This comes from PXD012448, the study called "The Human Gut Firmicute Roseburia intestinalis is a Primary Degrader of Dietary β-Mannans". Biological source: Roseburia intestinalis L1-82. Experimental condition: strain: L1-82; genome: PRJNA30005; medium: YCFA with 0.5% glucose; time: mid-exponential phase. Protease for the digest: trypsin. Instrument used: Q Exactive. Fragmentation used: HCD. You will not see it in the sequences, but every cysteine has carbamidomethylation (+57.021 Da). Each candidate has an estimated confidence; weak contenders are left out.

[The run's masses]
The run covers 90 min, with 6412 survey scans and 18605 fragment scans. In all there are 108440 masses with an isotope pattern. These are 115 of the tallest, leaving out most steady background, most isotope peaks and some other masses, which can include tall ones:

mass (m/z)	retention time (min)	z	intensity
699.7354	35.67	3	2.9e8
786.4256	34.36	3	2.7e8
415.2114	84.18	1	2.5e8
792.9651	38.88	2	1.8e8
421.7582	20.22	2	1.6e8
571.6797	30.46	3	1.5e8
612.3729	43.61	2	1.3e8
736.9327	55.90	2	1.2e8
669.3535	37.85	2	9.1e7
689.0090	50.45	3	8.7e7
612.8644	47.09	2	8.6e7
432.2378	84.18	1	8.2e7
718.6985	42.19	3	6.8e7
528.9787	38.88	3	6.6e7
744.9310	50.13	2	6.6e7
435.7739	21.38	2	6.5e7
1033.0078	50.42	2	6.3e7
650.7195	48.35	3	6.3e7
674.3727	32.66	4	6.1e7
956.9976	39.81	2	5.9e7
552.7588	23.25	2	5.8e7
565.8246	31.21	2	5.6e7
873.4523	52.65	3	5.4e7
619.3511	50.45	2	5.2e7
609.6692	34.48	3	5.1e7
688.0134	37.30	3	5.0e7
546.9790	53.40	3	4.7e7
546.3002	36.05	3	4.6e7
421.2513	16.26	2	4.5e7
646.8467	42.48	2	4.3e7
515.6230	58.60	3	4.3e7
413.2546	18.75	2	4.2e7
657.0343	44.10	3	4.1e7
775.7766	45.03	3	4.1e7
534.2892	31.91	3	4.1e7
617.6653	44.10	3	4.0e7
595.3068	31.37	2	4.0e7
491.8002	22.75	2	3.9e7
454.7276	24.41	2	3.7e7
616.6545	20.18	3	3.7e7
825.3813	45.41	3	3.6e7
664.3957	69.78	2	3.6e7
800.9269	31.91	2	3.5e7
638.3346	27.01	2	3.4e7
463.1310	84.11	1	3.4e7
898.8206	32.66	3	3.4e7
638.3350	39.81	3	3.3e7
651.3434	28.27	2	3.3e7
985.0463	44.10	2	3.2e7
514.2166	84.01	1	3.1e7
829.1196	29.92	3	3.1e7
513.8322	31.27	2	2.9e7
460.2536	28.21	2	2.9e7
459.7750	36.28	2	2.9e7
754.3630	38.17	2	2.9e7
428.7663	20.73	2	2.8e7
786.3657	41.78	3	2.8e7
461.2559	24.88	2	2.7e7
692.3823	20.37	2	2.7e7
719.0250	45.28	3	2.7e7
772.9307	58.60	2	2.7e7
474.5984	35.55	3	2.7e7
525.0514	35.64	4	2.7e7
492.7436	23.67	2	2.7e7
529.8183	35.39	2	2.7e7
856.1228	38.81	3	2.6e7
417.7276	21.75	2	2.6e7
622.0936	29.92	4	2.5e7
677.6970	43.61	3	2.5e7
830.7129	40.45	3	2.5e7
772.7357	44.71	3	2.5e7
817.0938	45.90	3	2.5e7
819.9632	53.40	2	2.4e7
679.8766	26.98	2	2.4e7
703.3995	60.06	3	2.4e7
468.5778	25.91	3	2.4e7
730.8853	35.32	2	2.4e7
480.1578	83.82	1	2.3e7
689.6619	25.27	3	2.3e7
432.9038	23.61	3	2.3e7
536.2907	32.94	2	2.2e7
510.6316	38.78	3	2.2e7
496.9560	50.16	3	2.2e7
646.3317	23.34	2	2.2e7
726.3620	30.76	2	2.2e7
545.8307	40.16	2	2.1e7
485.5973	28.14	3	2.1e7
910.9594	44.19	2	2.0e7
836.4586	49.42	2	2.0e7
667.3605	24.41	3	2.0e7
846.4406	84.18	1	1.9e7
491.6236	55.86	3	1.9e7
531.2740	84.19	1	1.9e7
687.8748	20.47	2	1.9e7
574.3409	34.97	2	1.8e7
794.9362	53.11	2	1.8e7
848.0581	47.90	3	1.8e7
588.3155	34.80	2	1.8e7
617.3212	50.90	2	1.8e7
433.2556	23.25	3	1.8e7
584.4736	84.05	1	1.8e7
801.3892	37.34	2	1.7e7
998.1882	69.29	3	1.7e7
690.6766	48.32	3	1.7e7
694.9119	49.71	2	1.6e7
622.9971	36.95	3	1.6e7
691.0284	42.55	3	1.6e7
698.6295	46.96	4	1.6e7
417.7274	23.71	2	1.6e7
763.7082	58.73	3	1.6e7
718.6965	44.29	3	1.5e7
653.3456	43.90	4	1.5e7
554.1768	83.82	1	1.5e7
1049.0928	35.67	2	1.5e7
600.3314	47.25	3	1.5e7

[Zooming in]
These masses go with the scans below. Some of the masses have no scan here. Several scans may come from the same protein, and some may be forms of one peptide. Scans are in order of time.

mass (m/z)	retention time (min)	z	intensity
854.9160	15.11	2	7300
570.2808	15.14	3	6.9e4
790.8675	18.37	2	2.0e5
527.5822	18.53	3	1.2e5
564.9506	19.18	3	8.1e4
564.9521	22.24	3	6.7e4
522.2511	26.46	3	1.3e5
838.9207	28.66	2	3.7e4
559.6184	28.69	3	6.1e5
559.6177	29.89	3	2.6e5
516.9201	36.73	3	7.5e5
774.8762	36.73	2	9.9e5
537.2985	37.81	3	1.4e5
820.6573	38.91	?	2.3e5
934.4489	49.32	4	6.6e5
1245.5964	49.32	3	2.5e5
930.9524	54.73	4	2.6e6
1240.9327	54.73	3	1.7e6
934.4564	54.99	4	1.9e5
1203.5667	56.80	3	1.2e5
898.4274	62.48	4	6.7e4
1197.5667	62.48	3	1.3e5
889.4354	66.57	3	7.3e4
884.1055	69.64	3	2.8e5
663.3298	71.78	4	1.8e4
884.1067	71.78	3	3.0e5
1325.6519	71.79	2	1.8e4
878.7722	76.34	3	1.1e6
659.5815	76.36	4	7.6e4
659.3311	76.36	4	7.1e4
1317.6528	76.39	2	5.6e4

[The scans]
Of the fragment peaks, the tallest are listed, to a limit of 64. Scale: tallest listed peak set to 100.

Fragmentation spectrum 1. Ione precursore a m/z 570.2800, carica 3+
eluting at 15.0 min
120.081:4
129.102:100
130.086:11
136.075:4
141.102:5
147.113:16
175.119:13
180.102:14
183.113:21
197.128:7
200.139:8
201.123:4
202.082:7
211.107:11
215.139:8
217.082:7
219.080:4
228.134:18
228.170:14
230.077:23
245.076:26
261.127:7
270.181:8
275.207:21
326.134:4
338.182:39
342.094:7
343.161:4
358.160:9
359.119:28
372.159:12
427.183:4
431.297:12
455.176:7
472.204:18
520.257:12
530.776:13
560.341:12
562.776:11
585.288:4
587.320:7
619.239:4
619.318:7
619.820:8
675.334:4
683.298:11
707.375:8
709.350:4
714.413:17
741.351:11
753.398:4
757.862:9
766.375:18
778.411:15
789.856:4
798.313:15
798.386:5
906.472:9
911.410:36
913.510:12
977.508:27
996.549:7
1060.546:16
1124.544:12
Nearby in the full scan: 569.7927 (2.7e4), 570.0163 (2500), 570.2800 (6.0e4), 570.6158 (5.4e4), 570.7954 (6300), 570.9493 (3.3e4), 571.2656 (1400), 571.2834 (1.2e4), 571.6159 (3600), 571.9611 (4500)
Identified fragments:
y(1)-H2O 129.102
internal NDE 359.119
y(9) 977.508
y(2) 275.207
b(4) 472.204
b(2) 228.134
y(7)-CH4SO 714.413
y(10)-CH4SO 1060.546
y(1) 147.113
y(7) 778.411
y(10)-CH4SO++ 530.776
y(4) 431.297
y(9)-CH4SO 913.510
y(5) 560.341
y(10) 1124.544
y(1)-NH3 130.086
b(2)-NH3 211.107
y(13)++ 741.351
y(10)++ 562.776
y(8) 906.472
internal DEI 358.160
y(11)++ 13C 619.820
a(2) 200.139
y(6) 707.375
b(4)-NH3 455.176
y(11)-CH4SO++ 587.320
y(11)++ 619.318
b(3)-NH3 326.134
y(14)-NH3++ 789.856
b(5) 585.288
y(13)-CH4SO++ 709.350
b(3) 343.161
Match: INDEIM(+15.99)AQAM(+15.99)EGVKK
Certainty: very strong, 99%
Also possible: none found
From: Pyruvate, phosphate dikinase (ppdK, A0AAQ2UFV3)

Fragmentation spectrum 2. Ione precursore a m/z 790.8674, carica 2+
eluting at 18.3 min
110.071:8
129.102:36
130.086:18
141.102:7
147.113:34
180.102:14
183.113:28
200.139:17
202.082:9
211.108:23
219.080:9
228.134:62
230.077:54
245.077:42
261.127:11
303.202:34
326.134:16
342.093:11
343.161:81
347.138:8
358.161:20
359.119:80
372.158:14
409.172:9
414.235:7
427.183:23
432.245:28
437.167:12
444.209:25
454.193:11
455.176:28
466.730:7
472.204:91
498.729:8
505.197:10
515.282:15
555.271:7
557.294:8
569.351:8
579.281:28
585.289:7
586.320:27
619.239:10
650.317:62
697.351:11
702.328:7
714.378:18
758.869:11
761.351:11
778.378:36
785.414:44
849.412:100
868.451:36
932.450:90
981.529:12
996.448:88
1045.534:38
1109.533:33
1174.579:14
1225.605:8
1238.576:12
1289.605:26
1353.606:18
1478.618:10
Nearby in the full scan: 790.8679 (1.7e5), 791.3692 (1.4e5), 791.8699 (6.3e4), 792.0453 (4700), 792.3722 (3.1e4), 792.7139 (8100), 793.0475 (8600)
Relative to scan 1, this peptide measures about 128.10 Da lighter. Shared peaks include that scan's b(2), b(3), b(4), b(5) and y(1). Shifted by that mass: that scan's y(4) to 303.202 (y(3) here), y(5) to 432.245 (y(4) here), y(6) to 579.281 (y(5) here), y(7) to 650.317 (y(6) here), y(8) to 778.378 (y(7) here).
Identified fragments:
y(8) 849.412
b(4) 472.204
y(9)-CH4SO 932.450
y(9) 996.448
b(3) 343.161
internal NDE 359.119
y(6) 650.317
b(2) 228.134
internal ND 230.077
y(8)-CH4SO 785.414
internal DE 245.077
y(10)-CH4SO 1045.534
y(1)-H2O 129.102
y(7) 778.378
y(3) 303.202
y(1) 147.113
y(10) 1109.533
y(4) 432.245
b(4)-NH3 455.176
y(5) 579.281
y(6)-CH4SO 586.320
y(12)-CH4SO 1289.605
a(4) 444.209
b(2)-NH3 211.108
internal DEI 358.161
y(7)-CH4SO 714.378
y(1)-NH3 130.086
y(12) 1353.606
a(2) 200.139
b(3)-NH3 326.134
y(5)-CH4SO 515.282
y(11)-CH4SO 1174.579
y(11) 1238.576
internal IM(+15.99) 261.127
parent-CH4SO++ 758.869
b(4)-H2O 454.193
y(7)-NH3 761.351
internal DEIM(+15.99) 505.197
internal M(+15.99)A 219.080
internal ND-CO 202.082
a(5) 557.294
y(9)++ 498.729
internal M(+15.99)AQ 347.138
b(5) 585.289
y(10)++ 555.271
y(4)-H2O 414.235
y(9)-CH4SO++ 466.730
Match: INDEIM(+15.99)AQAM(+15.99)EGVK
Certainty: very strong, 99%
Also possible: none found
From: Pyruvate, phosphate dikinase (ppdK, A0AAQ2UFV3)

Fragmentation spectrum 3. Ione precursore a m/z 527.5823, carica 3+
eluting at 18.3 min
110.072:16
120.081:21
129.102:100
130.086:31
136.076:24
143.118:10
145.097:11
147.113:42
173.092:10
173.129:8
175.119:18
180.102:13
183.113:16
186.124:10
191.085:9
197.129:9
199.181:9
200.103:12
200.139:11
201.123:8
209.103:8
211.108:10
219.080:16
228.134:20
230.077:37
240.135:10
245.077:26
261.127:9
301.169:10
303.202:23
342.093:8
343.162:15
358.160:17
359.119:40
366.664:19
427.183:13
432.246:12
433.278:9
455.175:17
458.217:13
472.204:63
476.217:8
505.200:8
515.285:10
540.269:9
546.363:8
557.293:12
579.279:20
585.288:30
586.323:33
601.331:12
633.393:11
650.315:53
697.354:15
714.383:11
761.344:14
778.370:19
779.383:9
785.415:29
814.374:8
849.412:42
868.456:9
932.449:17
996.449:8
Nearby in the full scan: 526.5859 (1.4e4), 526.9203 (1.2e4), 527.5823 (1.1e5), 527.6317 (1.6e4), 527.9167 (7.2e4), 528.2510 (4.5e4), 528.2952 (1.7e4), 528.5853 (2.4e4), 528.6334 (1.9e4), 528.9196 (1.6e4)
Same neutral mass as scan 2, in a different charge state and at about the same time. Shared peaks include that scan's y(1), y(3), y(4), y(5), y(6), y(7), y(8) and y(9).
Identified fragments:
y(1)-H2O 129.102
b(4) 472.204
y(6) 650.315
y(1) 147.113
y(8) 849.412
internal NDE 359.119
y(6)-CH4SO 586.323
y(1)-NH3 130.086
b(5) 585.288
y(8)-CH4SO 785.415
y(3) 303.202
y(5) 579.279
b(2) 228.134
y(7) 778.370
internal DEI 358.160
y(9)-CH4SO 932.449
b(4)-NH3 455.175
b(3) 343.162
y(7)-NH3 761.344
a(5) 557.293
y(4) 432.246
a(2) 200.139
y(5)-CH4SO 515.285
b(2)-NH3 211.108
y(9) 996.449
Match: INDEIM(+15.99)AQAM(+15.99)EGVK
Certainty: very strong, 99%
Also possible: none found
From: Pyruvate, phosphate dikinase (ppdK, A0AAQ2UFV3)
Another precursor seems to contribute: AKM(+15.99)EIVM(+15.99)LSITGKK (3+), giving y(4) 433.278, b(4) 476.217, y(5) 546.363, y(6) 633.393

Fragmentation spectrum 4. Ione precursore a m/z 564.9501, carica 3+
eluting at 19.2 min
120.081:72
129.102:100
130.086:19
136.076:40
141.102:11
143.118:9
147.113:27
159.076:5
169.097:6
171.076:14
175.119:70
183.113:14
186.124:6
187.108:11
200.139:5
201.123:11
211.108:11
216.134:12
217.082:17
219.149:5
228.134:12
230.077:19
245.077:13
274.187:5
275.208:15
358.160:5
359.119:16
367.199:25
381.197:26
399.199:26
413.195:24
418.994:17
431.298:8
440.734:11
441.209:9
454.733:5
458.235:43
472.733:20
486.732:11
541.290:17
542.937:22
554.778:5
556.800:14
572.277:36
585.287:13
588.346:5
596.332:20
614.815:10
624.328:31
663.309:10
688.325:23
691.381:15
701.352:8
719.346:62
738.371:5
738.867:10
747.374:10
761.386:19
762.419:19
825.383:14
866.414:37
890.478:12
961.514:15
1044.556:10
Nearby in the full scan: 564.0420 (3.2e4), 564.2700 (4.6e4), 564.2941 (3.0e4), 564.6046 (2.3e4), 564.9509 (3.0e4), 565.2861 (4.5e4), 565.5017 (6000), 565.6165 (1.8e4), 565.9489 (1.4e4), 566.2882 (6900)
Compared with scan 1, the neutral mass is about 15.99 Da lighter. Shared peaks include scan 1's b(2), b(5), y(1), y(2) and y(4). Shifted by that mass, divided by the ion's charge: that scan's y(6) to 691.381, y(7) to 762.419, y(8) to 890.478, y(9) to 961.514, y(10)++ to 554.778.
Identified fragments:
y(1)-H2O 129.102
y(1) 147.113
y(1)-NH3 130.086
y(7) 762.419
y(2) 275.208
y(9) 961.514
y(6) 691.381
b(5) 585.287
b(2) 228.134
y(8) 890.478
b(2)-NH3 211.108
y(10)-CH4SO 1044.556
y(4) 431.298
a(2) 200.139
y(10)++ 554.778
Match: INDEIM(+15.99)AQAMEGVKK
Certainty: strong, 90%
Also possible: none found
From: Pyruvate, phosphate dikinase (ppdK, A0AAQ2UFV3)

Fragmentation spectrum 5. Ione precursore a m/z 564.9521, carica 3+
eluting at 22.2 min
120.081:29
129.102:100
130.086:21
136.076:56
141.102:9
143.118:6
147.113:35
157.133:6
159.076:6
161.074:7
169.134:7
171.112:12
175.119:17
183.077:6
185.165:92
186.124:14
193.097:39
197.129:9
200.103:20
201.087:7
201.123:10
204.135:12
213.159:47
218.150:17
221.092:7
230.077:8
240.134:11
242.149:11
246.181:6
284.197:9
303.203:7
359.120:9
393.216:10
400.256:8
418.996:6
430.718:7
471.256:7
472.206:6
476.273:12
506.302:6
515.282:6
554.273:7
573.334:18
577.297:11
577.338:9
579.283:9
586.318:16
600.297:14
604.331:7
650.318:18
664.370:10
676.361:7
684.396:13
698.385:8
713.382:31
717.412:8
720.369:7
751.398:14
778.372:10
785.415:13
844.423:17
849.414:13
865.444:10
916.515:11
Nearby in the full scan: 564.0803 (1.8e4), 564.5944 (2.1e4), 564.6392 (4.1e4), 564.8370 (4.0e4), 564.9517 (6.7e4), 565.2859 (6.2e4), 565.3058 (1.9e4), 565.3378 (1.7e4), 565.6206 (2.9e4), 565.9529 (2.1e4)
Relative to scan 3, this peptide measures about 112.11 Da heavier. Shared peaks include scan 3's y(1), y(3), y(5), y(6), y(7) and y(8).
Identified fragments:
y(1)-H2O 129.102
y(1) 147.113
b(6) 713.382
y(1)-NH3 130.086
y(6) 650.318
b(7) 844.423
y(6)-CH4SO 586.318
b(5) 600.297
y(8)-CH4SO 785.415
y(8) 849.414
y(7) 778.372
y(5) 579.283
y(3) 303.203
b(4) 471.256
y(5)-CH4SO 515.282
y(2) 246.181
Match: KINDEIMAQAM(+15.99)EGVK
Certainty: very strong, 99%
Also possible: none found
From: Pyruvate, phosphate dikinase (ppdK, A0AAQ2UFV3)
Another precursor seems to contribute: IVAESDNVNSSAIM(+15.99)VK (3+), giving b(2) 213.159, b(3) 284.197, y(3) 393.216, y(4) 506.302, y(5) 577.338, y(6) 664.370, y(7) 751.398, y(8) 865.444

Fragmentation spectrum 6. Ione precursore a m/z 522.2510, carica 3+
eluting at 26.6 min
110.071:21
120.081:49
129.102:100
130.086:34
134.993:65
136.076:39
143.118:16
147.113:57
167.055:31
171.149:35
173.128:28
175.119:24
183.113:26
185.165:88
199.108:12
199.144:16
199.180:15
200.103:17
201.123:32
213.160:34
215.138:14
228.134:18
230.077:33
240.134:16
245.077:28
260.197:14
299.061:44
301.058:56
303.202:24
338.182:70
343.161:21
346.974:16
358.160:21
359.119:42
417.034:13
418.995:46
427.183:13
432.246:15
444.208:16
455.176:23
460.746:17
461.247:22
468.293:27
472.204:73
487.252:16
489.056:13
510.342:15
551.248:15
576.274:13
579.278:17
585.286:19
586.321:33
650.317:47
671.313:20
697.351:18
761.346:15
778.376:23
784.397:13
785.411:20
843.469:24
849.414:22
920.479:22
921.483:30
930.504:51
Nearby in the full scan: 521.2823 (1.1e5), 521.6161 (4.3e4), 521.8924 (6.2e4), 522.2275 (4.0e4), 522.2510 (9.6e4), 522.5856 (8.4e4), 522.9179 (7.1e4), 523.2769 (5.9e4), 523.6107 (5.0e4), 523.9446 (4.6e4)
Relative to scan 2, the neutral mass is about 15.99 Da lighter. Recurring here: scan 2's b(5), y(1), y(3), y(4), y(5), y(6), y(7) and y(8).
Identified fragments:
y(1)-H2O 129.102
b(4) 472.204
y(1) 147.113
y(6) 650.317
internal NDE 359.119
y(1)-NH3 130.086
y(6)-CH4SO 586.321
y(3) 303.202
b(4)-NH3 455.176
y(7) 778.376
y(8) 849.414
b(3) 343.161
internal DEI 358.160
y(8)-CH4SO 785.411
b(5) 585.286
b(2) 228.134
y(5) 579.278
a(4) 444.208
y(7)-NH3 761.346
y(4) 432.246
Match: INDEIMAQAM(+15.99)EGVK
Certainty: very strong, 99%
Also possible: none found
From: Pyruvate, phosphate dikinase (ppdK, A0AAQ2UFV3)
Another precursor seems to contribute: ISAFDHILK (2+), giving b(2) 201.123, y(2) 260.197, y(4) 510.342, b(6) 671.313, b(7) 784.397, y(7) 843.469, y(8) 930.504

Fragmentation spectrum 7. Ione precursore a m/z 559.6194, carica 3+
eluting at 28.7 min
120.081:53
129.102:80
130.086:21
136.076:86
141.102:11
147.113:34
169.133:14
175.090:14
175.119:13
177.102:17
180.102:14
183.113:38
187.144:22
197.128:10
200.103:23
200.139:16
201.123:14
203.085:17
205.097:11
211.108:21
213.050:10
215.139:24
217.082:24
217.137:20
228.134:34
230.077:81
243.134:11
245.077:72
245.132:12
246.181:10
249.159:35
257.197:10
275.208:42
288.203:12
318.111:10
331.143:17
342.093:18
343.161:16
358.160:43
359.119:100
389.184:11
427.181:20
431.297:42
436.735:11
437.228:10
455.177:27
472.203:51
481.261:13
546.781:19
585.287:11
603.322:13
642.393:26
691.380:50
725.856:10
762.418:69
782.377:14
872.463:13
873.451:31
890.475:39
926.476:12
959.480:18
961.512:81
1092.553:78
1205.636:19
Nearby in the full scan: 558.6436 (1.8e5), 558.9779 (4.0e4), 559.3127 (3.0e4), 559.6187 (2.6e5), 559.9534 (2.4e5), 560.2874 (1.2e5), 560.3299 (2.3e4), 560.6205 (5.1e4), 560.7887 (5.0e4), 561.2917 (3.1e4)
Relative to scan 4, the neutral mass is about 15.99 Da lighter. Recurring here: scan 4's b(5), y(1), y(2), y(4), y(6), y(7), y(8) and y(9). Moved by the same mass, divided by the ion's charge: scan 4's y(10)++ to 546.781.
Identified fragments:
internal NDE 359.119
internal ND 230.077
y(9) 961.512
y(1)-H2O 129.102
y(10) 1092.553
internal DE 245.077
y(7) 762.418
b(4) 472.203
y(6) 691.380
internal DEI 358.160
y(2) 275.208
y(4) 431.297
y(8) 890.475
y(1) 147.113
b(2) 228.134
y(8)-NH3 873.451
b(4)-NH3 455.177
internal DE-CO 217.082
internal EI-CO 215.139
internal AQ 200.103
b(2)-NH3 211.108
y(1)-NH3 130.086
internal IM-CO 217.137
y(11) 1205.636
y(10)++ 546.781
internal MA 203.085
internal MAQ 331.143
b(3) 343.161
a(2) 200.139
internal MA-CO 175.090
y(14)++ 782.377
y(8)-H2O 872.463
y(9)++ 481.261
y(11)++ 603.322
internal IM 245.132
internal EI 243.134
b(5) 585.287
y(8)-H2O++ 436.735
y(8)-NH3++ 437.228
y(2)-H2O 257.197
internal MEG 318.111
Match: INDEIMAQAMEGVKK
Certainty: very strong, 99%
Also possible: none found
From: Pyruvate, phosphate dikinase (ppdK, A0AAQ2UFV3)

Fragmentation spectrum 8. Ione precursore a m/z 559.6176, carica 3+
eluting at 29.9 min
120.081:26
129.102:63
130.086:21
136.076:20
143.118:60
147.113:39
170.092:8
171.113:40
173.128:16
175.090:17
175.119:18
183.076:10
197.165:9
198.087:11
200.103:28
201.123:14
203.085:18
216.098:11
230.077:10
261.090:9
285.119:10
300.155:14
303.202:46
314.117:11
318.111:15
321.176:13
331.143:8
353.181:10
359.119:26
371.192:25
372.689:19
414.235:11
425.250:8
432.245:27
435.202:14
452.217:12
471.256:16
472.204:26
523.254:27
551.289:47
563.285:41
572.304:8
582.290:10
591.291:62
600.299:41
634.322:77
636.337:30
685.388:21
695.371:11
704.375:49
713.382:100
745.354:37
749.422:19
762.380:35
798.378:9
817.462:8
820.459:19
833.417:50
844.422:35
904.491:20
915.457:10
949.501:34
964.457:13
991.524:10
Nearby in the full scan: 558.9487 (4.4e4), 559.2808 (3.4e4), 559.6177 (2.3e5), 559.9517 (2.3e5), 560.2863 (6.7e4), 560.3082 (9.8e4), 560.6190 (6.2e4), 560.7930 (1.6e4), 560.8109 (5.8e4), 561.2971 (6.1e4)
Relative to scan 5, the neutral mass is about 16.00 Da lighter. Shared peaks include scan 5's b(4), b(5), b(6), b(7), y(1) and y(3). Moved by the same mass: that scan's y(5) to 563.285, y(6) to 634.322, y(7) to 762.380, y(8) to 833.417.
Identified fragments:
b(6) 713.382
y(6) 634.322
y(1)-H2O 129.102
y(8) 833.417
y(3) 303.202
b(5) 600.299
y(5) 563.285
y(1) 147.113
y(7)-NH3 745.354
b(7) 844.422
y(7) 762.380
internal AQ 200.103
y(4) 432.245
internal NDE 359.119
internal INDE 472.204
a(6) 685.388
y(1)-NH3 130.086
y(7)-H2O++ 372.689
internal MA 203.085
internal MA-CO 175.090
b(4) 471.256
internal MEG 318.111
y(9) 964.457
y(4)-H2O 414.235
b(6)-H2O 695.371
internal ND 230.077
b(5)-H2O 582.290
b(8) 915.457
internal ME 261.090
a(5) 572.304
internal MAQ 331.143
Match: KINDEIMAQAMEGVK
Certainty: very strong, 99%
Also possible: none found
From: Pyruvate, phosphate dikinase (ppdK, A0AAQ2UFV3)
Another precursor seems to contribute: AVEAILAMSSK (2+), giving b(2) 171.113, b(3) 300.155, y(3) 321.176, b(4) 371.192, y(4) 452.217, y(5) 523.254, y(6) 636.337, y(7) 749.422, y(8) 820.459, y(9) 949.501

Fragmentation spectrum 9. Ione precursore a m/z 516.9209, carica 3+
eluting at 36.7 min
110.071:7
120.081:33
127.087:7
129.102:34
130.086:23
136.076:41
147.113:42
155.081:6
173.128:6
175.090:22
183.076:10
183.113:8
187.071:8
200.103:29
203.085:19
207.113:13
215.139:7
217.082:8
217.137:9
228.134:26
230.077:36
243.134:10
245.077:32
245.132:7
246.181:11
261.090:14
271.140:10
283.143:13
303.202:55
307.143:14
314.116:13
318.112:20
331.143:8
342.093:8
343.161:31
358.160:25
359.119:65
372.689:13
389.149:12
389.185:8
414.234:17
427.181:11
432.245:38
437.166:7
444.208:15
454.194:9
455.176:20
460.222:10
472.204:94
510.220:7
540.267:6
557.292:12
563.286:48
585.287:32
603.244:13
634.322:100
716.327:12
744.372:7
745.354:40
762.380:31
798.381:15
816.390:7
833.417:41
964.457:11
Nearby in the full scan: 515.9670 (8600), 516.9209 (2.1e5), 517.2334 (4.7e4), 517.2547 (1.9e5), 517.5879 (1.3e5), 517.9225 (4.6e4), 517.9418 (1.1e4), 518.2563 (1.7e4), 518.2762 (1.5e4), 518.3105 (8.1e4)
Relative to scan 6, the neutral mass is about 15.99 Da lighter. Shared peaks include that scan's b(2), b(3), b(4), b(5), y(1), y(3) and y(4). Moved by the same mass: scan 6's y(5) to 563.286, y(6) to 634.322, y(7) to 762.380, y(8) to 833.417.
Identified fragments:
y(6) 634.322
b(4) 472.204
internal NDE 359.119
y(3) 303.202
y(5) 563.286
y(1) 147.113
y(8) 833.417
y(7)-NH3 745.354
y(4) 432.245
internal ND 230.077
y(1)-H2O 129.102
internal DE 245.077
b(5) 585.287
y(7) 762.380
b(3) 343.161
internal AQ 200.103
b(2) 228.134
internal DEI 358.160
y(1)-NH3 130.086
internal MA-CO 175.090
b(4)-NH3 455.176
internal MEG 318.112
internal MA 203.085
y(4)-H2O 414.234
a(4) 444.208
internal ME 261.090
y(7)-H2O++ 372.689
internal AMEG 389.149
a(5) 557.292
b(6) 716.327
y(9) 964.457
y(2) 246.181
internal EI 243.134
internal AQA 271.140
b(4)-H2O 454.194
internal IM-CO 217.137
internal EG 187.071
internal DE-CO 217.082
internal MAQ 331.143
internal EI-CO 215.139
y(7)-H2O 744.372
internal IM 245.132
y(8)-NH3 816.390
Match: INDEIMAQAMEGVK
Certainty: very strong, 99%
Also possible: none found
From: Pyruvate, phosphate dikinase (ppdK, A0AAQ2UFV3)

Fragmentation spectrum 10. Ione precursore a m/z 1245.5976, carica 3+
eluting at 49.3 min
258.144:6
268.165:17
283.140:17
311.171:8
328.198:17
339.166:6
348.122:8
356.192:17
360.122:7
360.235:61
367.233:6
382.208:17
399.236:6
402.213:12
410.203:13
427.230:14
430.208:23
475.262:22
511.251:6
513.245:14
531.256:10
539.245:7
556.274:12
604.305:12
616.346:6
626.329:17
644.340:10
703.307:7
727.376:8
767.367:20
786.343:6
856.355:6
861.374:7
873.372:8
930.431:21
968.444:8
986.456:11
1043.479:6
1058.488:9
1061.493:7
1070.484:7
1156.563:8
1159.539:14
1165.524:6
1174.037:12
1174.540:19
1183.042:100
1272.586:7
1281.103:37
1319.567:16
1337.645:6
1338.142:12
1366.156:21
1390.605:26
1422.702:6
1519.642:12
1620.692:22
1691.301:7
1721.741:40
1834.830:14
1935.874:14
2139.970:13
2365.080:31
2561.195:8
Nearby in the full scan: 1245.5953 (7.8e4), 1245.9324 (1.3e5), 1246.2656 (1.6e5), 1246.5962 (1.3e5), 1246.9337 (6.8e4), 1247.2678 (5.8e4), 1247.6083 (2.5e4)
Identified fragments:
y(20)++ 1183.042
y(3) 360.235
y(14) 1721.741
y(22)++ 1281.103
y(20) 2365.080
y(11) 1390.605
internal PQGF 430.208
y(13) 1620.692
y(4) 475.262
y(7) 930.431
y(24)++ 1366.156
y(6) 767.367
y(20)-H2O++ 13C 1174.540
a(4) 328.198
b(4) 356.192
internal PQG 283.140
internal GLP 268.165
internal PVPQGF 626.329
internal VPQG 382.208
y(10) 1319.567
y(9) 1159.539
y(16) 1935.874
b(5) 427.230
y(15) 1834.830
b(5)-NH3 410.203
y(18) 2139.970
y(5) 604.305
b(6) 556.274
y(12) 1519.642
y(23)++ 13C 1338.142
y(20)-H2O++ 1174.037
b(10)-H2O 986.456
internal PQGFT 531.256
internal PQGFTI 644.340
y(8) 1058.488
y(16)++ 968.444
b(12)-H2O 1156.563
internal AEM(+15.99) 348.122
b(9)-H2O 873.372
y(22) 2561.195
y(14)++ 861.374
y(18)++ 1070.484
b(11) 1061.493
y(22)-NH3++ 1272.586
b(7) 703.307
b(6)-NH3 539.245
y(23)++ 1337.645
b(4)-NH3 339.166
internal SIG 258.144
y(25)++ 1422.702
a(5) 399.236
b(8)-H2O 786.343
internal GLPV 367.233
b(11)-H2O 1043.479
Match: GANLAEM(+15.99)TSIGLPVPQGFTITTEACTQYYEDGRK
Certainty: very strong, 99%
Also possible: none found
From: Pyruvate, phosphate dikinase (ppdK, A0AAQ2UFV3)

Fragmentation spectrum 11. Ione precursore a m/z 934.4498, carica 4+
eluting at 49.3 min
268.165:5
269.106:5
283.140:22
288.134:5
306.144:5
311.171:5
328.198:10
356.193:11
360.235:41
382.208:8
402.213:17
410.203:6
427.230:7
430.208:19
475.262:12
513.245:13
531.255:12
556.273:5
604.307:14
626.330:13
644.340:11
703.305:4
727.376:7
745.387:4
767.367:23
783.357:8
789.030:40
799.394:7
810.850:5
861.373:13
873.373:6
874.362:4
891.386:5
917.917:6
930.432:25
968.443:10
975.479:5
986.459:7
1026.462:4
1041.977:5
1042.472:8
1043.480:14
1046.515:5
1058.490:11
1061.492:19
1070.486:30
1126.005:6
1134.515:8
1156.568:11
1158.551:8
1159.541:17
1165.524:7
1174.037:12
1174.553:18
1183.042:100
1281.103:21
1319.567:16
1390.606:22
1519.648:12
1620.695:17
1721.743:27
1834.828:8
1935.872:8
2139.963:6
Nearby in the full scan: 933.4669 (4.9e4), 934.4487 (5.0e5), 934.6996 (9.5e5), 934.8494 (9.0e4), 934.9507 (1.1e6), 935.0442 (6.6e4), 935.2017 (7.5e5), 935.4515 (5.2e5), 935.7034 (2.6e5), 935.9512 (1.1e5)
Same neutral mass as scan 10, at another charge and at about the same time. Shared peaks include scan 10's y(14)++, y(15), y(16), y(16)++, y(18), y(18)++, y(20)++ and y(22)++.
Identified fragments:
y(20)++ 1183.042
y(3) 360.235
y(20)+++ 789.030
y(18)++ 1070.486
y(14) 1721.743
y(7) 930.432
y(6) 767.367
internal PQG 283.140
y(11) 1390.606
y(22)++ 1281.103
b(11) 1061.492
internal PQGF 430.208
y(9) 1159.541
y(13) 1620.695
y(10) 1319.567
y(5) 604.307
b(11)-H2O 1043.480
internal PVPQGF 626.330
y(14)++ 861.373
y(4) 475.262
y(12) 1519.648
internal PQGFT 531.255
y(20)-H2O++ 1174.037
internal PQGFTI 644.340
y(8) 1058.490
b(4) 356.193
b(12)-H2O 1156.568
y(16)++ 968.443
a(4) 328.198
y(15) 1834.828
y(17)++ 13C 1042.472
y(19)++ 1134.515
internal VPQG 382.208
y(16) 1935.872
b(5) 427.230
b(10)-H2O 986.459
y(15)++ 917.917
y(19)-NH3++ 1126.005
y(18) 2139.963
b(5)-NH3 410.203
b(9)-H2O 873.373
b(6) 556.273
b(9) 891.386
internal GFT 306.144
internal GLP 268.165
y(17)++ 1041.977
internal GFT-H2O 288.134
y(13)++ 810.850
b(7) 703.305
b(9)-NH3 874.362
Match: GANLAEM(+15.99)TSIGLPVPQGFTITTEACTQYYEDGRK
Certainty: very strong, 99%
Also possible: none found
From: Pyruvate, phosphate dikinase (ppdK, A0AAQ2UFV3)

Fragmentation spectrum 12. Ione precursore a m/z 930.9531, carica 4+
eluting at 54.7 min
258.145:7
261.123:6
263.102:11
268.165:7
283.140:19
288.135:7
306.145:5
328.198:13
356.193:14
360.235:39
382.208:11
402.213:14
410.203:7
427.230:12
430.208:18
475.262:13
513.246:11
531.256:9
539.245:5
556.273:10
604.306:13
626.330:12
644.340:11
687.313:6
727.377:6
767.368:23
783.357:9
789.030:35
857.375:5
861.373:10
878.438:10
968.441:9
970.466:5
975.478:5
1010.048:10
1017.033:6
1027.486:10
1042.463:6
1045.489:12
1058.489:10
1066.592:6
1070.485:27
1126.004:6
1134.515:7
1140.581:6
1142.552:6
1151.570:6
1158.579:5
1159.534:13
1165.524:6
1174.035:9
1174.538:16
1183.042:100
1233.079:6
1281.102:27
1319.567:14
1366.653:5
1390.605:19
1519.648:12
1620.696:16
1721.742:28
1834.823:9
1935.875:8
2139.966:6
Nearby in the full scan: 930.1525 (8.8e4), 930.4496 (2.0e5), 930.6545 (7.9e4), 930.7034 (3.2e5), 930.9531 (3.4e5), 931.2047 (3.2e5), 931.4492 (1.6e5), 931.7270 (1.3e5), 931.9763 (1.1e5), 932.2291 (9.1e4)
Identified fragments:
y(20)++ 1183.042
y(3) 360.235
y(20)+++ 789.030
y(14) 1721.742
y(22)++ 1281.102
y(18)++ 1070.485
y(6) 767.368
y(11) 1390.605
internal PQG 283.140
internal PQGF 430.208
y(20)-NH3++ 1174.538
y(13) 1620.696
y(10) 1319.567
b(4) 356.193
y(5) 604.306
y(4) 475.262
a(4) 328.198
y(9) 1159.534
internal PVPQGF 626.330
b(5) 427.230
y(12) 1519.648
b(11) 1045.489
internal VPQG 382.208
internal PQGFTI 644.340
y(8) 1058.489
b(11)-H2O 1027.486
b(6) 556.273
y(14)++ 861.373
internal PQGFT 531.256
y(15) 1834.823
y(16)++ 968.441
y(20)-H2O++ 1174.035
y(16) 1935.875
internal GLP 268.165
b(5)-NH3 410.203
internal GFT-H2O 288.135
y(19)++ 1134.515
internal SIG 258.145
b(7) 687.313
y(18) 2139.966
b(12)-H2O 1140.581
y(19)-NH3++ 1126.004
b(9)-H2O 857.375
b(12) 1158.579
b(6)-NH3 539.245
internal GFT 306.145
b(10)-H2O 970.466
Match: GANLAEMTSIGLPVPQGFTITTEACTQYYEDGRK as its M+2 isotope
Certainty: very strong, 99%
Also possible: none found
From: Pyruvate, phosphate dikinase (ppdK, A0AAQ2UFV3)

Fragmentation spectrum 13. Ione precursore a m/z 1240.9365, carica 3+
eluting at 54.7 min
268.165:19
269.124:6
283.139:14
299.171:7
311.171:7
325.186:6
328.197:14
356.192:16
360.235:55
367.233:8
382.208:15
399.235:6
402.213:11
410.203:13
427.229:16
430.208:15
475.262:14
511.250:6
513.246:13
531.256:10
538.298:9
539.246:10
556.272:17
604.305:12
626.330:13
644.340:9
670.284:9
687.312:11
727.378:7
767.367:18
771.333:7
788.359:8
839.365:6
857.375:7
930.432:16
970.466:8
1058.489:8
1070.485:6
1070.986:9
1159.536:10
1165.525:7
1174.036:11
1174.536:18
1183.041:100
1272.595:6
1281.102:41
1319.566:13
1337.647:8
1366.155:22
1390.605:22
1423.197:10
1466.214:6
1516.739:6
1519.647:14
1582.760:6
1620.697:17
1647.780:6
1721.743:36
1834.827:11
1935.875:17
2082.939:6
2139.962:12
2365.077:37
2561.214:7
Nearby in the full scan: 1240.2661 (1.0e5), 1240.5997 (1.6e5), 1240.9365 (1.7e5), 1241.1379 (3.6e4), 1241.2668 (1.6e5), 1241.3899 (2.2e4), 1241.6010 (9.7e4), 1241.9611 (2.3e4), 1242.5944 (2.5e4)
Identified fragments:
y(20)++ 1183.041
y(3) 360.235
y(22)++ 1281.102
y(20) 2365.077
y(14) 1721.743
y(24)++ 1366.155
y(11) 1390.605
internal GLP 268.165
y(20)-NH3++ 1174.536
y(6) 767.367
y(13) 1620.697
b(6) 556.272
y(16) 1935.875
b(4) 356.192
b(5) 427.229
y(7) 930.432
internal VPQG 382.208
internal PQGF 430.208
y(12) 1519.647
a(4) 328.197
y(4) 475.262
internal PQG 283.139
y(10) 1319.566
internal PVPQGF 626.330
b(5)-NH3 410.203
y(18) 2139.962
y(5) 604.305
y(15) 1834.827
y(20)-H2O++ 1174.036
b(7) 687.312
y(9) 1159.536
b(6)-NH3 539.246
internal PQGFT 531.256
internal PQGFTI 644.340
b(7)-NH3 670.284
y(18)++ 13C 1070.986
b(10)-H2O 970.466
internal GLPV 367.233
b(8) 788.359
y(23)++ 1337.647
y(8) 1058.489
y(22) 2561.214
internal ANL 299.171
b(9)-H2O 857.375
b(8)-NH3 771.333
internal VPQ 325.186
y(17) 2082.939
y(27)++ 1516.739
y(22)-NH3++ 1272.595
a(5) 399.235
y(18)++ 1070.485
y(26)++ 1466.214
Match: GANLAEMTSIGLPVPQGFTITTEACTQYYEDGRK as its M+2 isotope
Certainty: very strong, 99%
Also possible: none found
From: Pyruvate, phosphate dikinase (ppdK, A0AAQ2UFV3)

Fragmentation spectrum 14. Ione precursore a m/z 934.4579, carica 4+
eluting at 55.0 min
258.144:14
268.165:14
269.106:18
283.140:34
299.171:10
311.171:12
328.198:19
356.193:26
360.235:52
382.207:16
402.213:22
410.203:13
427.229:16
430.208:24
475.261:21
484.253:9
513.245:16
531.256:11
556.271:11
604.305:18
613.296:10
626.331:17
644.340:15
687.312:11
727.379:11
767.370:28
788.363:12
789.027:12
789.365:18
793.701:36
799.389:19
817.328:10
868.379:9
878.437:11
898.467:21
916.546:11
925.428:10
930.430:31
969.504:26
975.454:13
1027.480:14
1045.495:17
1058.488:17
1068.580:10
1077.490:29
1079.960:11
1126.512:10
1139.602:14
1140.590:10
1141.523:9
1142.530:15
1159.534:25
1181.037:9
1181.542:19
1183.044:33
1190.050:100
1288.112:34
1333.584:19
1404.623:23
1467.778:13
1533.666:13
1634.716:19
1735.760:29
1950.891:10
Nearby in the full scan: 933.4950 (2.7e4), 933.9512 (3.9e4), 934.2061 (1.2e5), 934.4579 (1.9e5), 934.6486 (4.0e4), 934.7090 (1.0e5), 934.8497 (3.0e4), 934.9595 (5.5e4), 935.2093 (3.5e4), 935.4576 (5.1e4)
Same neutral mass as scan 10, at another charge, but 6 min later. Shared peaks include that scan's y(3), y(4), y(5), y(6), y(7), y(8), y(9) and y(20)++.
Identified fragments:
y(3) 360.235
internal PQG 283.140
y(20)++ 1183.044
y(7) 930.430
y(6) 767.370
b(4) 356.193
y(9) 1159.534
internal PQGF 430.208
y(4) 475.261
a(4) 328.198
y(20)+++ 13C 789.365
y(5) 604.305
internal PVPQGF 626.331
y(8) 1058.488
b(5) 427.229
internal VPQG 382.207
internal PQGFTI 644.340
internal SIG 258.144
internal GLP 268.165
b(5)-NH3 410.203
y(20)+++ 789.027
internal PQGFT 531.256
b(6) 556.271
internal ANL 299.171
y(9)-H2O 1141.523
Match: GANLAEM(+15.99)TSIGLPVPQGFTITTEACTQYYEDGRK
Certainty: weak, 60%
Also possible: GANLAEMTSIGLP(+15.99)VPQGFTITTEACTQYYEDGRK - very weak, 30%
The peaks do not settle the modification site.
From: Pyruvate, phosphate dikinase (ppdK, A0AAQ2UFV3)

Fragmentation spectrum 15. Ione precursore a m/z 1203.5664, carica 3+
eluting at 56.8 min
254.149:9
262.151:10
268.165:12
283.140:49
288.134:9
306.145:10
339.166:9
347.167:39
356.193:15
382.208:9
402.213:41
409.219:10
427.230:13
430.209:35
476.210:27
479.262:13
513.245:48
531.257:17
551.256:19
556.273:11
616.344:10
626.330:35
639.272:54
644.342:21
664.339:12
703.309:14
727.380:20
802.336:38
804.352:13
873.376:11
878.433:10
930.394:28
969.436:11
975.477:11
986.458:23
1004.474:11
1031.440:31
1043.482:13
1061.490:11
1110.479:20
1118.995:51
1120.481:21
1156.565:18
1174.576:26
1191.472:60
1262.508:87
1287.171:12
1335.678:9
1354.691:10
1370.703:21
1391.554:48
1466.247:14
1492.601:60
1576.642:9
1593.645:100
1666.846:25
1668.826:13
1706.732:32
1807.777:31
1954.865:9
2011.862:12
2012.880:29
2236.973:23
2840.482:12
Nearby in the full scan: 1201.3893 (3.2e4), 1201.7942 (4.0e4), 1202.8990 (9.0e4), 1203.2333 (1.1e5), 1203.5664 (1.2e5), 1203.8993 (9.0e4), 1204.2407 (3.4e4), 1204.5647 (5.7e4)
Identified fragments:
y(13) 1593.645
y(10) 1262.508
y(12) 1492.601
y(9) 1191.472
y(5) 639.272
y(19)++ 1118.995
internal PQG 283.140
y(11) 1391.554
y(3) 347.167
y(6) 802.336
internal PQGF 430.209
internal PVPQGF 626.330
y(14) 1706.732
y(8) 1031.440
y(15) 1807.777
y(17) 13C 2012.880
y(7) 930.394
y(4) 476.210
b(12) 1174.576
b(10)-H2O 986.458
y(19) 2236.973
internal PQGFTI 644.342
b(14) 1370.703
y(19)-NH3++ 1110.479
b(12)-H2O 1156.565
internal PQGFT 531.257
b(4) 356.193
b(7) 703.309
b(8) 804.352
b(11)-H2O 1043.482
internal PVPQG 479.262
b(5) 427.230
y(17) 2011.862
internal GLP 268.165
b(11) 1061.490
b(9)-H2O 873.376
b(6) 556.273
b(10) 1004.474
internal GFT 306.145
b(5)-H2O 409.219
b(4)-NH3 339.166
internal VPQG 382.208
internal GFT-H2O 288.134
Match: GANLAEM(+15.99)TSIGLPVPQGFTITTEACTQYYEDGR as its M+2 isotope
Certainty: very strong, 99%
Also possible: none found
From: Pyruvate, phosphate dikinase (ppdK, A0AAQ2UFV3)

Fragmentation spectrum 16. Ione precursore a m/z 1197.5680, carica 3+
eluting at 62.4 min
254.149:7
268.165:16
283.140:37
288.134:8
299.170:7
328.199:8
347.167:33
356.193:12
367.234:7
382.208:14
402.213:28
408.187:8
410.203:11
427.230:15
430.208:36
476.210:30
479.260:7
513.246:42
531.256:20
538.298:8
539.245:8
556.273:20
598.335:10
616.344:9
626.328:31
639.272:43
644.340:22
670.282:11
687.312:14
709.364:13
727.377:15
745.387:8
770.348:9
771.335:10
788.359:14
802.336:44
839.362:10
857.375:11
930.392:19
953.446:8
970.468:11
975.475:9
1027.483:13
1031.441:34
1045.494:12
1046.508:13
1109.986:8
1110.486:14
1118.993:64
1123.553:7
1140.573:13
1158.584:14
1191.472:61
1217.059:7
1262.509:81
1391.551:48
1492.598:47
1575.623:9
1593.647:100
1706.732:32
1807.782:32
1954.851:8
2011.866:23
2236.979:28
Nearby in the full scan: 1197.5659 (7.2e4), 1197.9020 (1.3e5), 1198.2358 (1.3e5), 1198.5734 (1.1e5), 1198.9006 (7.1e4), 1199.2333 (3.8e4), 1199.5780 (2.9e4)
Relative to scan 11, this peptide measures about 144.09 Da lighter. The peaks in common include scan 11's b(4), b(5) and b(6).
Identified fragments:
y(13) 1593.647
y(10) 1262.509
y(19)++ 1118.993
y(9) 1191.472
y(11) 1391.551
y(12) 1492.598
y(6) 802.336
y(5) 639.272
internal PQG 283.140
internal PQGF 430.208
y(8) 1031.441
y(3) 347.167
y(14) 1706.732
y(15) 1807.782
internal PVPQGF 626.328
y(4) 476.210
y(19) 2236.979
y(17) 2011.866
internal PQGFTI 644.340
b(6) 556.273
internal PQGFT 531.256
y(7) 930.392
internal GLP 268.165
b(5) 427.230
b(12) 1158.584
y(19)-NH3++ 1110.486
b(8) 788.359
b(7) 687.312
internal VPQG 382.208
b(11)-H2O 1027.483
b(12)-H2O 1140.573
b(11) 1045.494
b(4) 356.193
b(5)-NH3 410.203
b(10)-H2O 970.468
b(7)-NH3 670.282
b(9)-H2O 857.375
b(8)-NH3 771.335
y(13)-H2O 1575.623
b(8)-H2O 770.348
y(19)-H2O++ 1109.986
b(6)-NH3 539.245
y(16) 1954.851
a(4) 328.199
y(21)++ 1217.059
internal GLPV 367.234
internal PVPQG 479.260
internal ANL 299.170
Match: GANLAEMTSIGLPVPQGFTITTEACTQYYEDGR
Certainty: very strong, 99%
Also possible: none found
From: Pyruvate, phosphate dikinase (ppdK, A0AAQ2UFV3)

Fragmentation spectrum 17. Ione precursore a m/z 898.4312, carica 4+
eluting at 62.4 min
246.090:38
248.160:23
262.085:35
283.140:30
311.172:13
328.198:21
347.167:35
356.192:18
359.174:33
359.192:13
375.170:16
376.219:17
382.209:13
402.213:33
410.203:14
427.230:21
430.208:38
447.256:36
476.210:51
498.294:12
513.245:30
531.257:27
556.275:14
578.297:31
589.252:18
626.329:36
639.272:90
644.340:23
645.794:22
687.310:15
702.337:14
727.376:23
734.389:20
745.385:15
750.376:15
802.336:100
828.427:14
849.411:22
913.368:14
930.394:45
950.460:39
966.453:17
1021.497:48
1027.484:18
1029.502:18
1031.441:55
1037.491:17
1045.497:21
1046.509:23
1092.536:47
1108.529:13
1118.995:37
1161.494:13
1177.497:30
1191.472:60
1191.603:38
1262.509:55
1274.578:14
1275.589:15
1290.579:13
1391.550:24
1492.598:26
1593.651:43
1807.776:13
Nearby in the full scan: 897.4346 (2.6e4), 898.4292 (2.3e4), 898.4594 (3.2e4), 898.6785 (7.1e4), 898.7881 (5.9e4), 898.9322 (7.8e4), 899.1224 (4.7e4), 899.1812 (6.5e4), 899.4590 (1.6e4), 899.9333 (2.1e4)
The same neutral mass as scan 16, at another charge and at about the same time. Recurring here: scan 16's y(8), y(9), y(10), y(11), y(12), y(13), y(15) and y(19)++.
Identified fragments:
y(6) 802.336
y(5) 639.272
y(9) 1191.472
y(8) 1031.441
y(10) 1262.509
y(4) 476.210
y(7) 930.394
y(13) 1593.651
internal PQGF 430.208
y(19)++ 1118.995
internal PVPQGF 626.329
y(3) 347.167
internal CT 262.085
internal PQG 283.140
internal PQGFT 531.257
y(12) 1492.598
y(11) 1391.550
internal PQGFTI 644.340
b(11) 13C 1046.509
b(11) 1045.497
b(5) 427.230
a(4) 328.198
b(4) 356.192
b(11)-H2O 1027.484
b(7) 687.310
y(7)-NH3 913.368
b(6) 556.275
b(5)-NH3 410.203
y(15) 1807.776
internal TSIG 359.192
internal VPQG 382.209
Match: GANLAEMTSIGLPVPQGFTITTEACTQYYEDGR
Certainty: very strong, 99%
Also possible: none found
From: Pyruvate, phosphate dikinase (ppdK, A0AAQ2UFV3)

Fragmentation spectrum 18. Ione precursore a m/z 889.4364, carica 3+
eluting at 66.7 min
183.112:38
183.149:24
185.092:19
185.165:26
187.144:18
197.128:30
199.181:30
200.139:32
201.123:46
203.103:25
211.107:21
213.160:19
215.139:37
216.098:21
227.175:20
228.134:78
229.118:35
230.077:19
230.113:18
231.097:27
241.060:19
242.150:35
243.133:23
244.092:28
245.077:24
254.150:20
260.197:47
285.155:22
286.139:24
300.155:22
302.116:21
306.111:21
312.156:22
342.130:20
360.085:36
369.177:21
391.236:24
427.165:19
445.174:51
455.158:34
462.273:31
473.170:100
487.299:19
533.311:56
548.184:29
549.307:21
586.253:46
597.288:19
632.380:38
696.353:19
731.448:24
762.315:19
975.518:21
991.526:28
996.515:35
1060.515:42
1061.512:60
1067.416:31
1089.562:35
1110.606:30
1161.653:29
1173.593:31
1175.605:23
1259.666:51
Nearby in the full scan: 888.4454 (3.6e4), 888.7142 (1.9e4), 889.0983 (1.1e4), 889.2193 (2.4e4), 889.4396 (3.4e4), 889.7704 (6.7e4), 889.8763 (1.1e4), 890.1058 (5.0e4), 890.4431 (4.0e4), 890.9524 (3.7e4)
Identified fragments:
y(5) 533.311
y(12) 1259.666
y(2) 260.197
y(6) 632.380
y(10) 1089.562
y(4) 462.273
b(10) 1067.416
y(3) 391.236
y(7) 731.448
b(3) 306.111
y(9) 975.518
Match: ASM(+15.99)PGMM(+15.99)DTILNLGLNDEVVAAMIK
Certainty: weak, 50%
Also possible: ASM(+15.99)PGM(+15.99)MDTILNLGLNDEVVAAMIK - very weak, 30%; ASMPGM(+15.99)M(+15.99)DTILNLGLNDEVVAAMIK - very weak, 10%
The peaks do not settle the modification site.
From: Pyruvate, phosphate dikinase (ppdK, A0AAQ2UFV3)

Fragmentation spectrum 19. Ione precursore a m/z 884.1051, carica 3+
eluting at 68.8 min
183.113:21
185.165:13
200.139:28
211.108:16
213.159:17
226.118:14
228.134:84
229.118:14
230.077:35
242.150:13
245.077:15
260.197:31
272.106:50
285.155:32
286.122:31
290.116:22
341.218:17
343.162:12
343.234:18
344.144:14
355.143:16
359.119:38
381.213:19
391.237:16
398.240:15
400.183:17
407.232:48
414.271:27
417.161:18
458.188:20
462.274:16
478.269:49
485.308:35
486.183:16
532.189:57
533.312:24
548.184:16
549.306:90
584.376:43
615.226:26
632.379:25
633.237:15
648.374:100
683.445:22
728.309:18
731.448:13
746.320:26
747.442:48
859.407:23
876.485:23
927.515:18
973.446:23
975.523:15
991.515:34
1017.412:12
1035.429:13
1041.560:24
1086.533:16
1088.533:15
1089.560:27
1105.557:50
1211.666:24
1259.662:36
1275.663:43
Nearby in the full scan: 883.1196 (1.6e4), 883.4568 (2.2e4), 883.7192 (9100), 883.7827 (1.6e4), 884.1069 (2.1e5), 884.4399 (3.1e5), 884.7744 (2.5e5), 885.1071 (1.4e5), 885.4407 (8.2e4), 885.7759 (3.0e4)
Identified fragments:
y(6) 648.374
y(5) 549.306
internal PGMMD 532.189
y(10) 1105.557
b(3)-H2O 272.106
y(4) 478.269
y(3) 407.232
y(7) 747.442
y(6)-CH4SO 584.376
y(12) 1275.663
internal NDE 359.119
y(5)-CH4SO 485.308
y(9) 991.515
internal NLG 285.155
internal MPG 286.122
y(2) 260.197
y(4)-CH4SO 414.271
y(10)-CH4SO 1041.560
y(12)-CH4SO 1211.666
y(8) 876.485
b(3) 290.116
y(7)-CH4SO 683.445
internal NDEV 458.188
y(3)-CH4SO 343.234
internal MPGM 417.161
y(9)-CH4SO 927.515
internal GLND 400.183
internal ILN 341.218
internal PGMMDT 633.237
internal LNLG 398.240
y(10)-NH3 1088.533
internal DEV 344.144
internal VAA 242.150
b(10) 1035.429
internal LND 343.162
b(10)-H2O 1017.412
Match: ASMPGMMDTILNLGLNDEVVAAM(+15.99)IK
Certainty: very strong, 99%
Also possible: none found
From: Pyruvate, phosphate dikinase (ppdK, A0AAQ2UFV3)

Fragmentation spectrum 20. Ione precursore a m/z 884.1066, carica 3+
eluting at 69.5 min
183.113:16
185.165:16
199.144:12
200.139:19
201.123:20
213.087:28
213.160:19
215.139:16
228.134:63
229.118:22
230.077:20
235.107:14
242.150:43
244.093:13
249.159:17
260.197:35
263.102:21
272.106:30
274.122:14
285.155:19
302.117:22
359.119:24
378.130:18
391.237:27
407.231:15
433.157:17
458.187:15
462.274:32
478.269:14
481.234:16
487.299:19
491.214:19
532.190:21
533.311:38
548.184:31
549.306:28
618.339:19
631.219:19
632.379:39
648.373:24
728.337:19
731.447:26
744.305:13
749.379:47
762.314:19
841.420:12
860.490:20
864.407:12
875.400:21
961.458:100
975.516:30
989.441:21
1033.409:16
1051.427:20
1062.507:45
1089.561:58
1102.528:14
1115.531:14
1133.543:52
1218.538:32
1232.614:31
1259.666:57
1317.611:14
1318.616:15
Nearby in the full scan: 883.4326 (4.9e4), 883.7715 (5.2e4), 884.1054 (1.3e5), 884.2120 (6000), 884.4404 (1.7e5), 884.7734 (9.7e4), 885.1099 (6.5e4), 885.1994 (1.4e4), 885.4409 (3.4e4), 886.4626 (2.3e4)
Identified fragments:
y(10) 1089.561
y(12) 1259.666
internal VAA 242.150
y(6) 632.379
y(5) 533.311
y(2) 260.197
y(4) 462.274
internal PGMM(+15.99)D 548.184
y(9) 975.516
b(3)-H2O 272.106
y(3) 391.237
y(7) 731.447
internal NDE 359.119
b(10) 1051.427
y(8) 860.490
internal NLG 285.155
internal PGMM(+15.99) 433.157
b(10)-H2O 1033.409
internal NDEV 458.187
internal AAM 274.122
Match: ASMPGMM(+15.99)DTILNLGLNDEVVAAMIK
Certainty: weak, 50%
Also possible: ASMPGM(+15.99)MDTILNLGLNDEVVAAMIK - weak, 40%
The peaks do not settle the modification site.
From: Pyruvate, phosphate dikinase (ppdK, A0AAQ2UFV3)

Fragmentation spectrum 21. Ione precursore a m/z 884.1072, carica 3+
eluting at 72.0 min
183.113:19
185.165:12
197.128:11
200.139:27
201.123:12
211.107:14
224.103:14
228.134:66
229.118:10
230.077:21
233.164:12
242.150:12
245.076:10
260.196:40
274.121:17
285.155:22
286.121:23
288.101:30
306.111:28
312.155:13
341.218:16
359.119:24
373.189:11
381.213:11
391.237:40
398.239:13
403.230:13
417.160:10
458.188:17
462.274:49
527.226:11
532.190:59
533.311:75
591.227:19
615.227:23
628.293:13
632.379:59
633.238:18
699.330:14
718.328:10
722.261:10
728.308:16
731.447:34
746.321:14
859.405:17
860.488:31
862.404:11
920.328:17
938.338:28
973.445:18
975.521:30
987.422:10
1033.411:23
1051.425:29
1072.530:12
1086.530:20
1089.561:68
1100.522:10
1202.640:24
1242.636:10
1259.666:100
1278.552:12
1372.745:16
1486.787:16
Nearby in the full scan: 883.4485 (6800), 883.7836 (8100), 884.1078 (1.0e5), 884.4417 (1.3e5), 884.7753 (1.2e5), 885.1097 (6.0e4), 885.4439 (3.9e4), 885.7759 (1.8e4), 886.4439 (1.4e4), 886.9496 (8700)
Identified fragments:
y(12) 1259.666
y(5) 533.311
y(10) 1089.561
internal LN 228.134
y(6) 632.379
internal PGMMD 532.190
y(4) 462.274
y(2) 260.196
y(3) 391.237
y(7) 731.447
y(8) 860.488
y(9) 975.521
b(3)-H2O 288.101
b(10) 1051.425
b(3) 306.111
b(9) 938.338
internal LN-CO 200.139
internal NDE 359.119
y(11) 1202.640
internal PGM 286.121
b(10)-H2O 1033.411
internal NLG 285.155
internal ND 230.077
b(6) 591.227
internal PGMMDT 633.238
b(9)-H2O 920.328
internal NDEV 458.188
internal AAM 274.121
internal ILN 341.218
y(13) 1372.745
y(14) 1486.787
internal EV-H2O 211.107
internal LNLG 398.239
internal EV-CO 201.123
internal VAA 242.150
y(10)-NH3 1072.530
b(12) 1278.552
internal VAAM 373.189
b(6)-CH4SO 527.226
y(12)-NH3 1242.636
internal DE 245.076
b(10)-CH4SO 987.422
internal PGMM 417.160
internal EV 229.118
b(7) 722.261
Match: ASM(+15.99)PGMMDTILNLGLNDEVVAAMIK
Certainty: very strong, 99%
Also possible: none found
From: Pyruvate, phosphate dikinase (ppdK, A0AAQ2UFV3)

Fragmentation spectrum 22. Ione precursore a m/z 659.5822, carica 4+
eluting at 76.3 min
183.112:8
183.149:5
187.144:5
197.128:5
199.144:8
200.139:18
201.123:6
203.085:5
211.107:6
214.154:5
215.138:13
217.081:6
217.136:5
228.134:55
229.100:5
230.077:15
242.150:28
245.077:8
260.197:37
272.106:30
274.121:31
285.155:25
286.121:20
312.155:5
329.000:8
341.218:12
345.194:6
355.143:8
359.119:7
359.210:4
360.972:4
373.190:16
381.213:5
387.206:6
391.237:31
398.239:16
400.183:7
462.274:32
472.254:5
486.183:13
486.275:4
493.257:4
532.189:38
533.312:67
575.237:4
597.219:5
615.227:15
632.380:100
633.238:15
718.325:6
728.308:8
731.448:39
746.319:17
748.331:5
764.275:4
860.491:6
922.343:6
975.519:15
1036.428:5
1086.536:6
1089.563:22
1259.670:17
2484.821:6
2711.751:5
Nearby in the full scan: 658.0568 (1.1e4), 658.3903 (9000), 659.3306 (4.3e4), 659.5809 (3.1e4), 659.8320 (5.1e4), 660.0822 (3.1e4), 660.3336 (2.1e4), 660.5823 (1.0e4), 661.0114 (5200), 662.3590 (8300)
Identified fragments:
y(6) 632.380
y(5) 533.312
internal LN 228.134
y(7) 731.448
internal PGMMD 532.189
y(2) 260.197
y(4) 462.274
y(3) 391.237
internal AAM 274.121
b(3)-H2O 272.106
internal VAA 242.150
internal NLG 285.155
y(10) 1089.563
internal MPG 286.121
internal LN-CO 200.139
y(12) 1259.670
internal LNLG 398.239
internal VAAM 373.190
y(9) 975.519
internal PGMMDT 633.238
internal ND 230.077
internal TI 215.138
internal ILN 341.218
internal VV 199.144
internal DE 245.077
internal NDE 359.119
internal GLND 400.183
b(9) 922.343
internal DT 217.081
internal AAMI 387.206
y(8) 860.491
internal MP 229.100
internal TI-CO 187.144
internal TI-H2O 197.128
internal AM 203.085
b(6) 575.237
Match: ASMPGMMDTILNLGLNDEVVAAMIK as its M+1 isotope
Certainty: strong, 90%
Also possible: ASMPGMMDTILN(+0.98)LGLNDEVVAAMIK - very weak, 5%
Deamidation and a 13C precursor both add about 1 Da.
From: Pyruvate, phosphate dikinase (ppdK, A0AAQ2UFV3)

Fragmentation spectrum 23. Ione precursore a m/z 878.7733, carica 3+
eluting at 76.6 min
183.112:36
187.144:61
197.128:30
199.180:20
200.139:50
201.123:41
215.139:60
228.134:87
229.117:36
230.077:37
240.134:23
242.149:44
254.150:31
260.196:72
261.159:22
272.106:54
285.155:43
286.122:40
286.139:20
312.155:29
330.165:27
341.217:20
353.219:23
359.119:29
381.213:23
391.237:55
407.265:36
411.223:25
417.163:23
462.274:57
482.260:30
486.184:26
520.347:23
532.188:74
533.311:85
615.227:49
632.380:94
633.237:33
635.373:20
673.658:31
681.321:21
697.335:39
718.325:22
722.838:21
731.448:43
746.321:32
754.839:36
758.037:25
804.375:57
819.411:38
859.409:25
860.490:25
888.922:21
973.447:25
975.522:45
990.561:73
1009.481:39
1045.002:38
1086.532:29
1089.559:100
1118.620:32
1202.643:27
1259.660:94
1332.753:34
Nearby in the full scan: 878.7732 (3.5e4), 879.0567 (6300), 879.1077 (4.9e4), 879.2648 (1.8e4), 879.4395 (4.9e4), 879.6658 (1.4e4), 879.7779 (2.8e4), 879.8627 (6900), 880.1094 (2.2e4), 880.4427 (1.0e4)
Compared with scan 19, this peptide measures about 16.00 Da lighter. The peaks in common include scan 19's y(2). Shifted by that mass: that scan's y(3) to 391.237, y(4) to 462.274, y(5) to 533.311, y(6) to 632.380, y(7) to 731.448.
Identified fragments:
y(10) 1089.559
y(12) 1259.660
y(6) 632.380
y(5) 533.311
internal PGMMD 532.188
y(2) 260.196
y(4) 462.274
y(3) 391.237
b(3)-H2O 272.106
y(9) 975.522
internal VAA 242.149
internal NLG 285.155
y(7) 731.448
internal MPG 286.122
internal PGMMDT 633.237
internal DTI-H2O 312.155
internal NDE 359.119
y(11) 1202.643
internal DTI 330.165
y(8) 860.490
internal MPGM 417.163
internal ILN 341.217
Match: ASMPGMMDTILNLGLNDEVVAAMIK
Certainty: strong, 90%
Also possible: none found
From: Pyruvate, phosphate dikinase (ppdK, A0AAQ2UFV3)

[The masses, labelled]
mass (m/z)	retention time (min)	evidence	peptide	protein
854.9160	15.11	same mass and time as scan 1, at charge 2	INDEIM(+15.99)AQAM(+15.99)EGVKK	ppdK
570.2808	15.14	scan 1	INDEIM(+15.99)AQAM(+15.99)EGVKK	ppdK
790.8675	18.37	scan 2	INDEIM(+15.99)AQAM(+15.99)EGVK	ppdK
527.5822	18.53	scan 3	INDEIM(+15.99)AQAM(+15.99)EGVK	ppdK
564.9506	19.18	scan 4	INDEIM(+15.99)AQAMEGVKK	ppdK
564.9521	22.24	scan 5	KINDEIMAQAM(+15.99)EGVK	ppdK
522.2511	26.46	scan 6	INDEIMAQAM(+15.99)EGVK	ppdK
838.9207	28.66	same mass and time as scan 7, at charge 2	INDEIMAQAMEGVKK	ppdK
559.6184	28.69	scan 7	INDEIMAQAMEGVKK	ppdK
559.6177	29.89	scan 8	KINDEIMAQAMEGVK	ppdK
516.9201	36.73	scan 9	INDEIMAQAMEGVK	ppdK
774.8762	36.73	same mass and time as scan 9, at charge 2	INDEIMAQAMEGVK	ppdK
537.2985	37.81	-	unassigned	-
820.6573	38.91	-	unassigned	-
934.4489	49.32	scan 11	GANLAEM(+15.99)TSIGLPVPQGFTITTEACTQYYEDGRK	ppdK
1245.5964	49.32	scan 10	GANLAEM(+15.99)TSIGLPVPQGFTITTEACTQYYEDGRK	ppdK
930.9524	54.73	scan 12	GANLAEMTSIGLPVPQGFTITTEACTQYYEDGRK as its M+2 isotope	ppdK
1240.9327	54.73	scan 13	GANLAEMTSIGLPVPQGFTITTEACTQYYEDGRK as its M+2 isotope	ppdK
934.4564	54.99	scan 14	GANLAEM(+15.99)TSIGLPVPQGFTITTEACTQYYEDGRK (site uncertain)	ppdK
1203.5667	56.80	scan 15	GANLAEM(+15.99)TSIGLPVPQGFTITTEACTQYYEDGR as its M+2 isotope	ppdK
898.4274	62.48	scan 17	GANLAEMTSIGLPVPQGFTITTEACTQYYEDGR	ppdK
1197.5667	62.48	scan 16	GANLAEMTSIGLPVPQGFTITTEACTQYYEDGR	ppdK
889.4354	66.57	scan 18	ASM(+15.99)PGMM(+15.99)DTILNLGLNDEVVAAMIK (site uncertain)	ppdK
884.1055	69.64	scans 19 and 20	ASMPGMMDTILNLGLNDEVVAAM(+15.99)IK	ppdK
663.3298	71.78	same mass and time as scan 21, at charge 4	ASM(+15.99)PGMMDTILNLGLNDEVVAAMIK	ppdK
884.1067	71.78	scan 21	ASM(+15.99)PGMMDTILNLGLNDEVVAAMIK	ppdK
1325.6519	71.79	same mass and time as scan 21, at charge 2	ASM(+15.99)PGMMDTILNLGLNDEVVAAMIK	ppdK
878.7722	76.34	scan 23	ASMPGMMDTILNLGLNDEVVAAMIK	ppdK
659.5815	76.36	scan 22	ASMPGMMDTILNLGLNDEVVAAMIK as its M+1 isotope	ppdK
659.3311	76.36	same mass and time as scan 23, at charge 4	ASMPGMMDTILNLGLNDEVVAAMIK	ppdK
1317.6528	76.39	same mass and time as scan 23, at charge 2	ASMPGMMDTILNLGLNDEVVAAMIK	ppdK

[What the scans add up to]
- Scans 1, 2, 3, 4, 5, 6, 7, 8, 9, 10, 11, 12, 13, 14, 15, 16, 17, 18, 19, 20, 21, 22 and 23: 6 peptides of Pyruvate, phosphate dikinase (ppdK, A0AAQ2UFV3). These scans cover residues 24-72 and 98-122 of its 880 residues.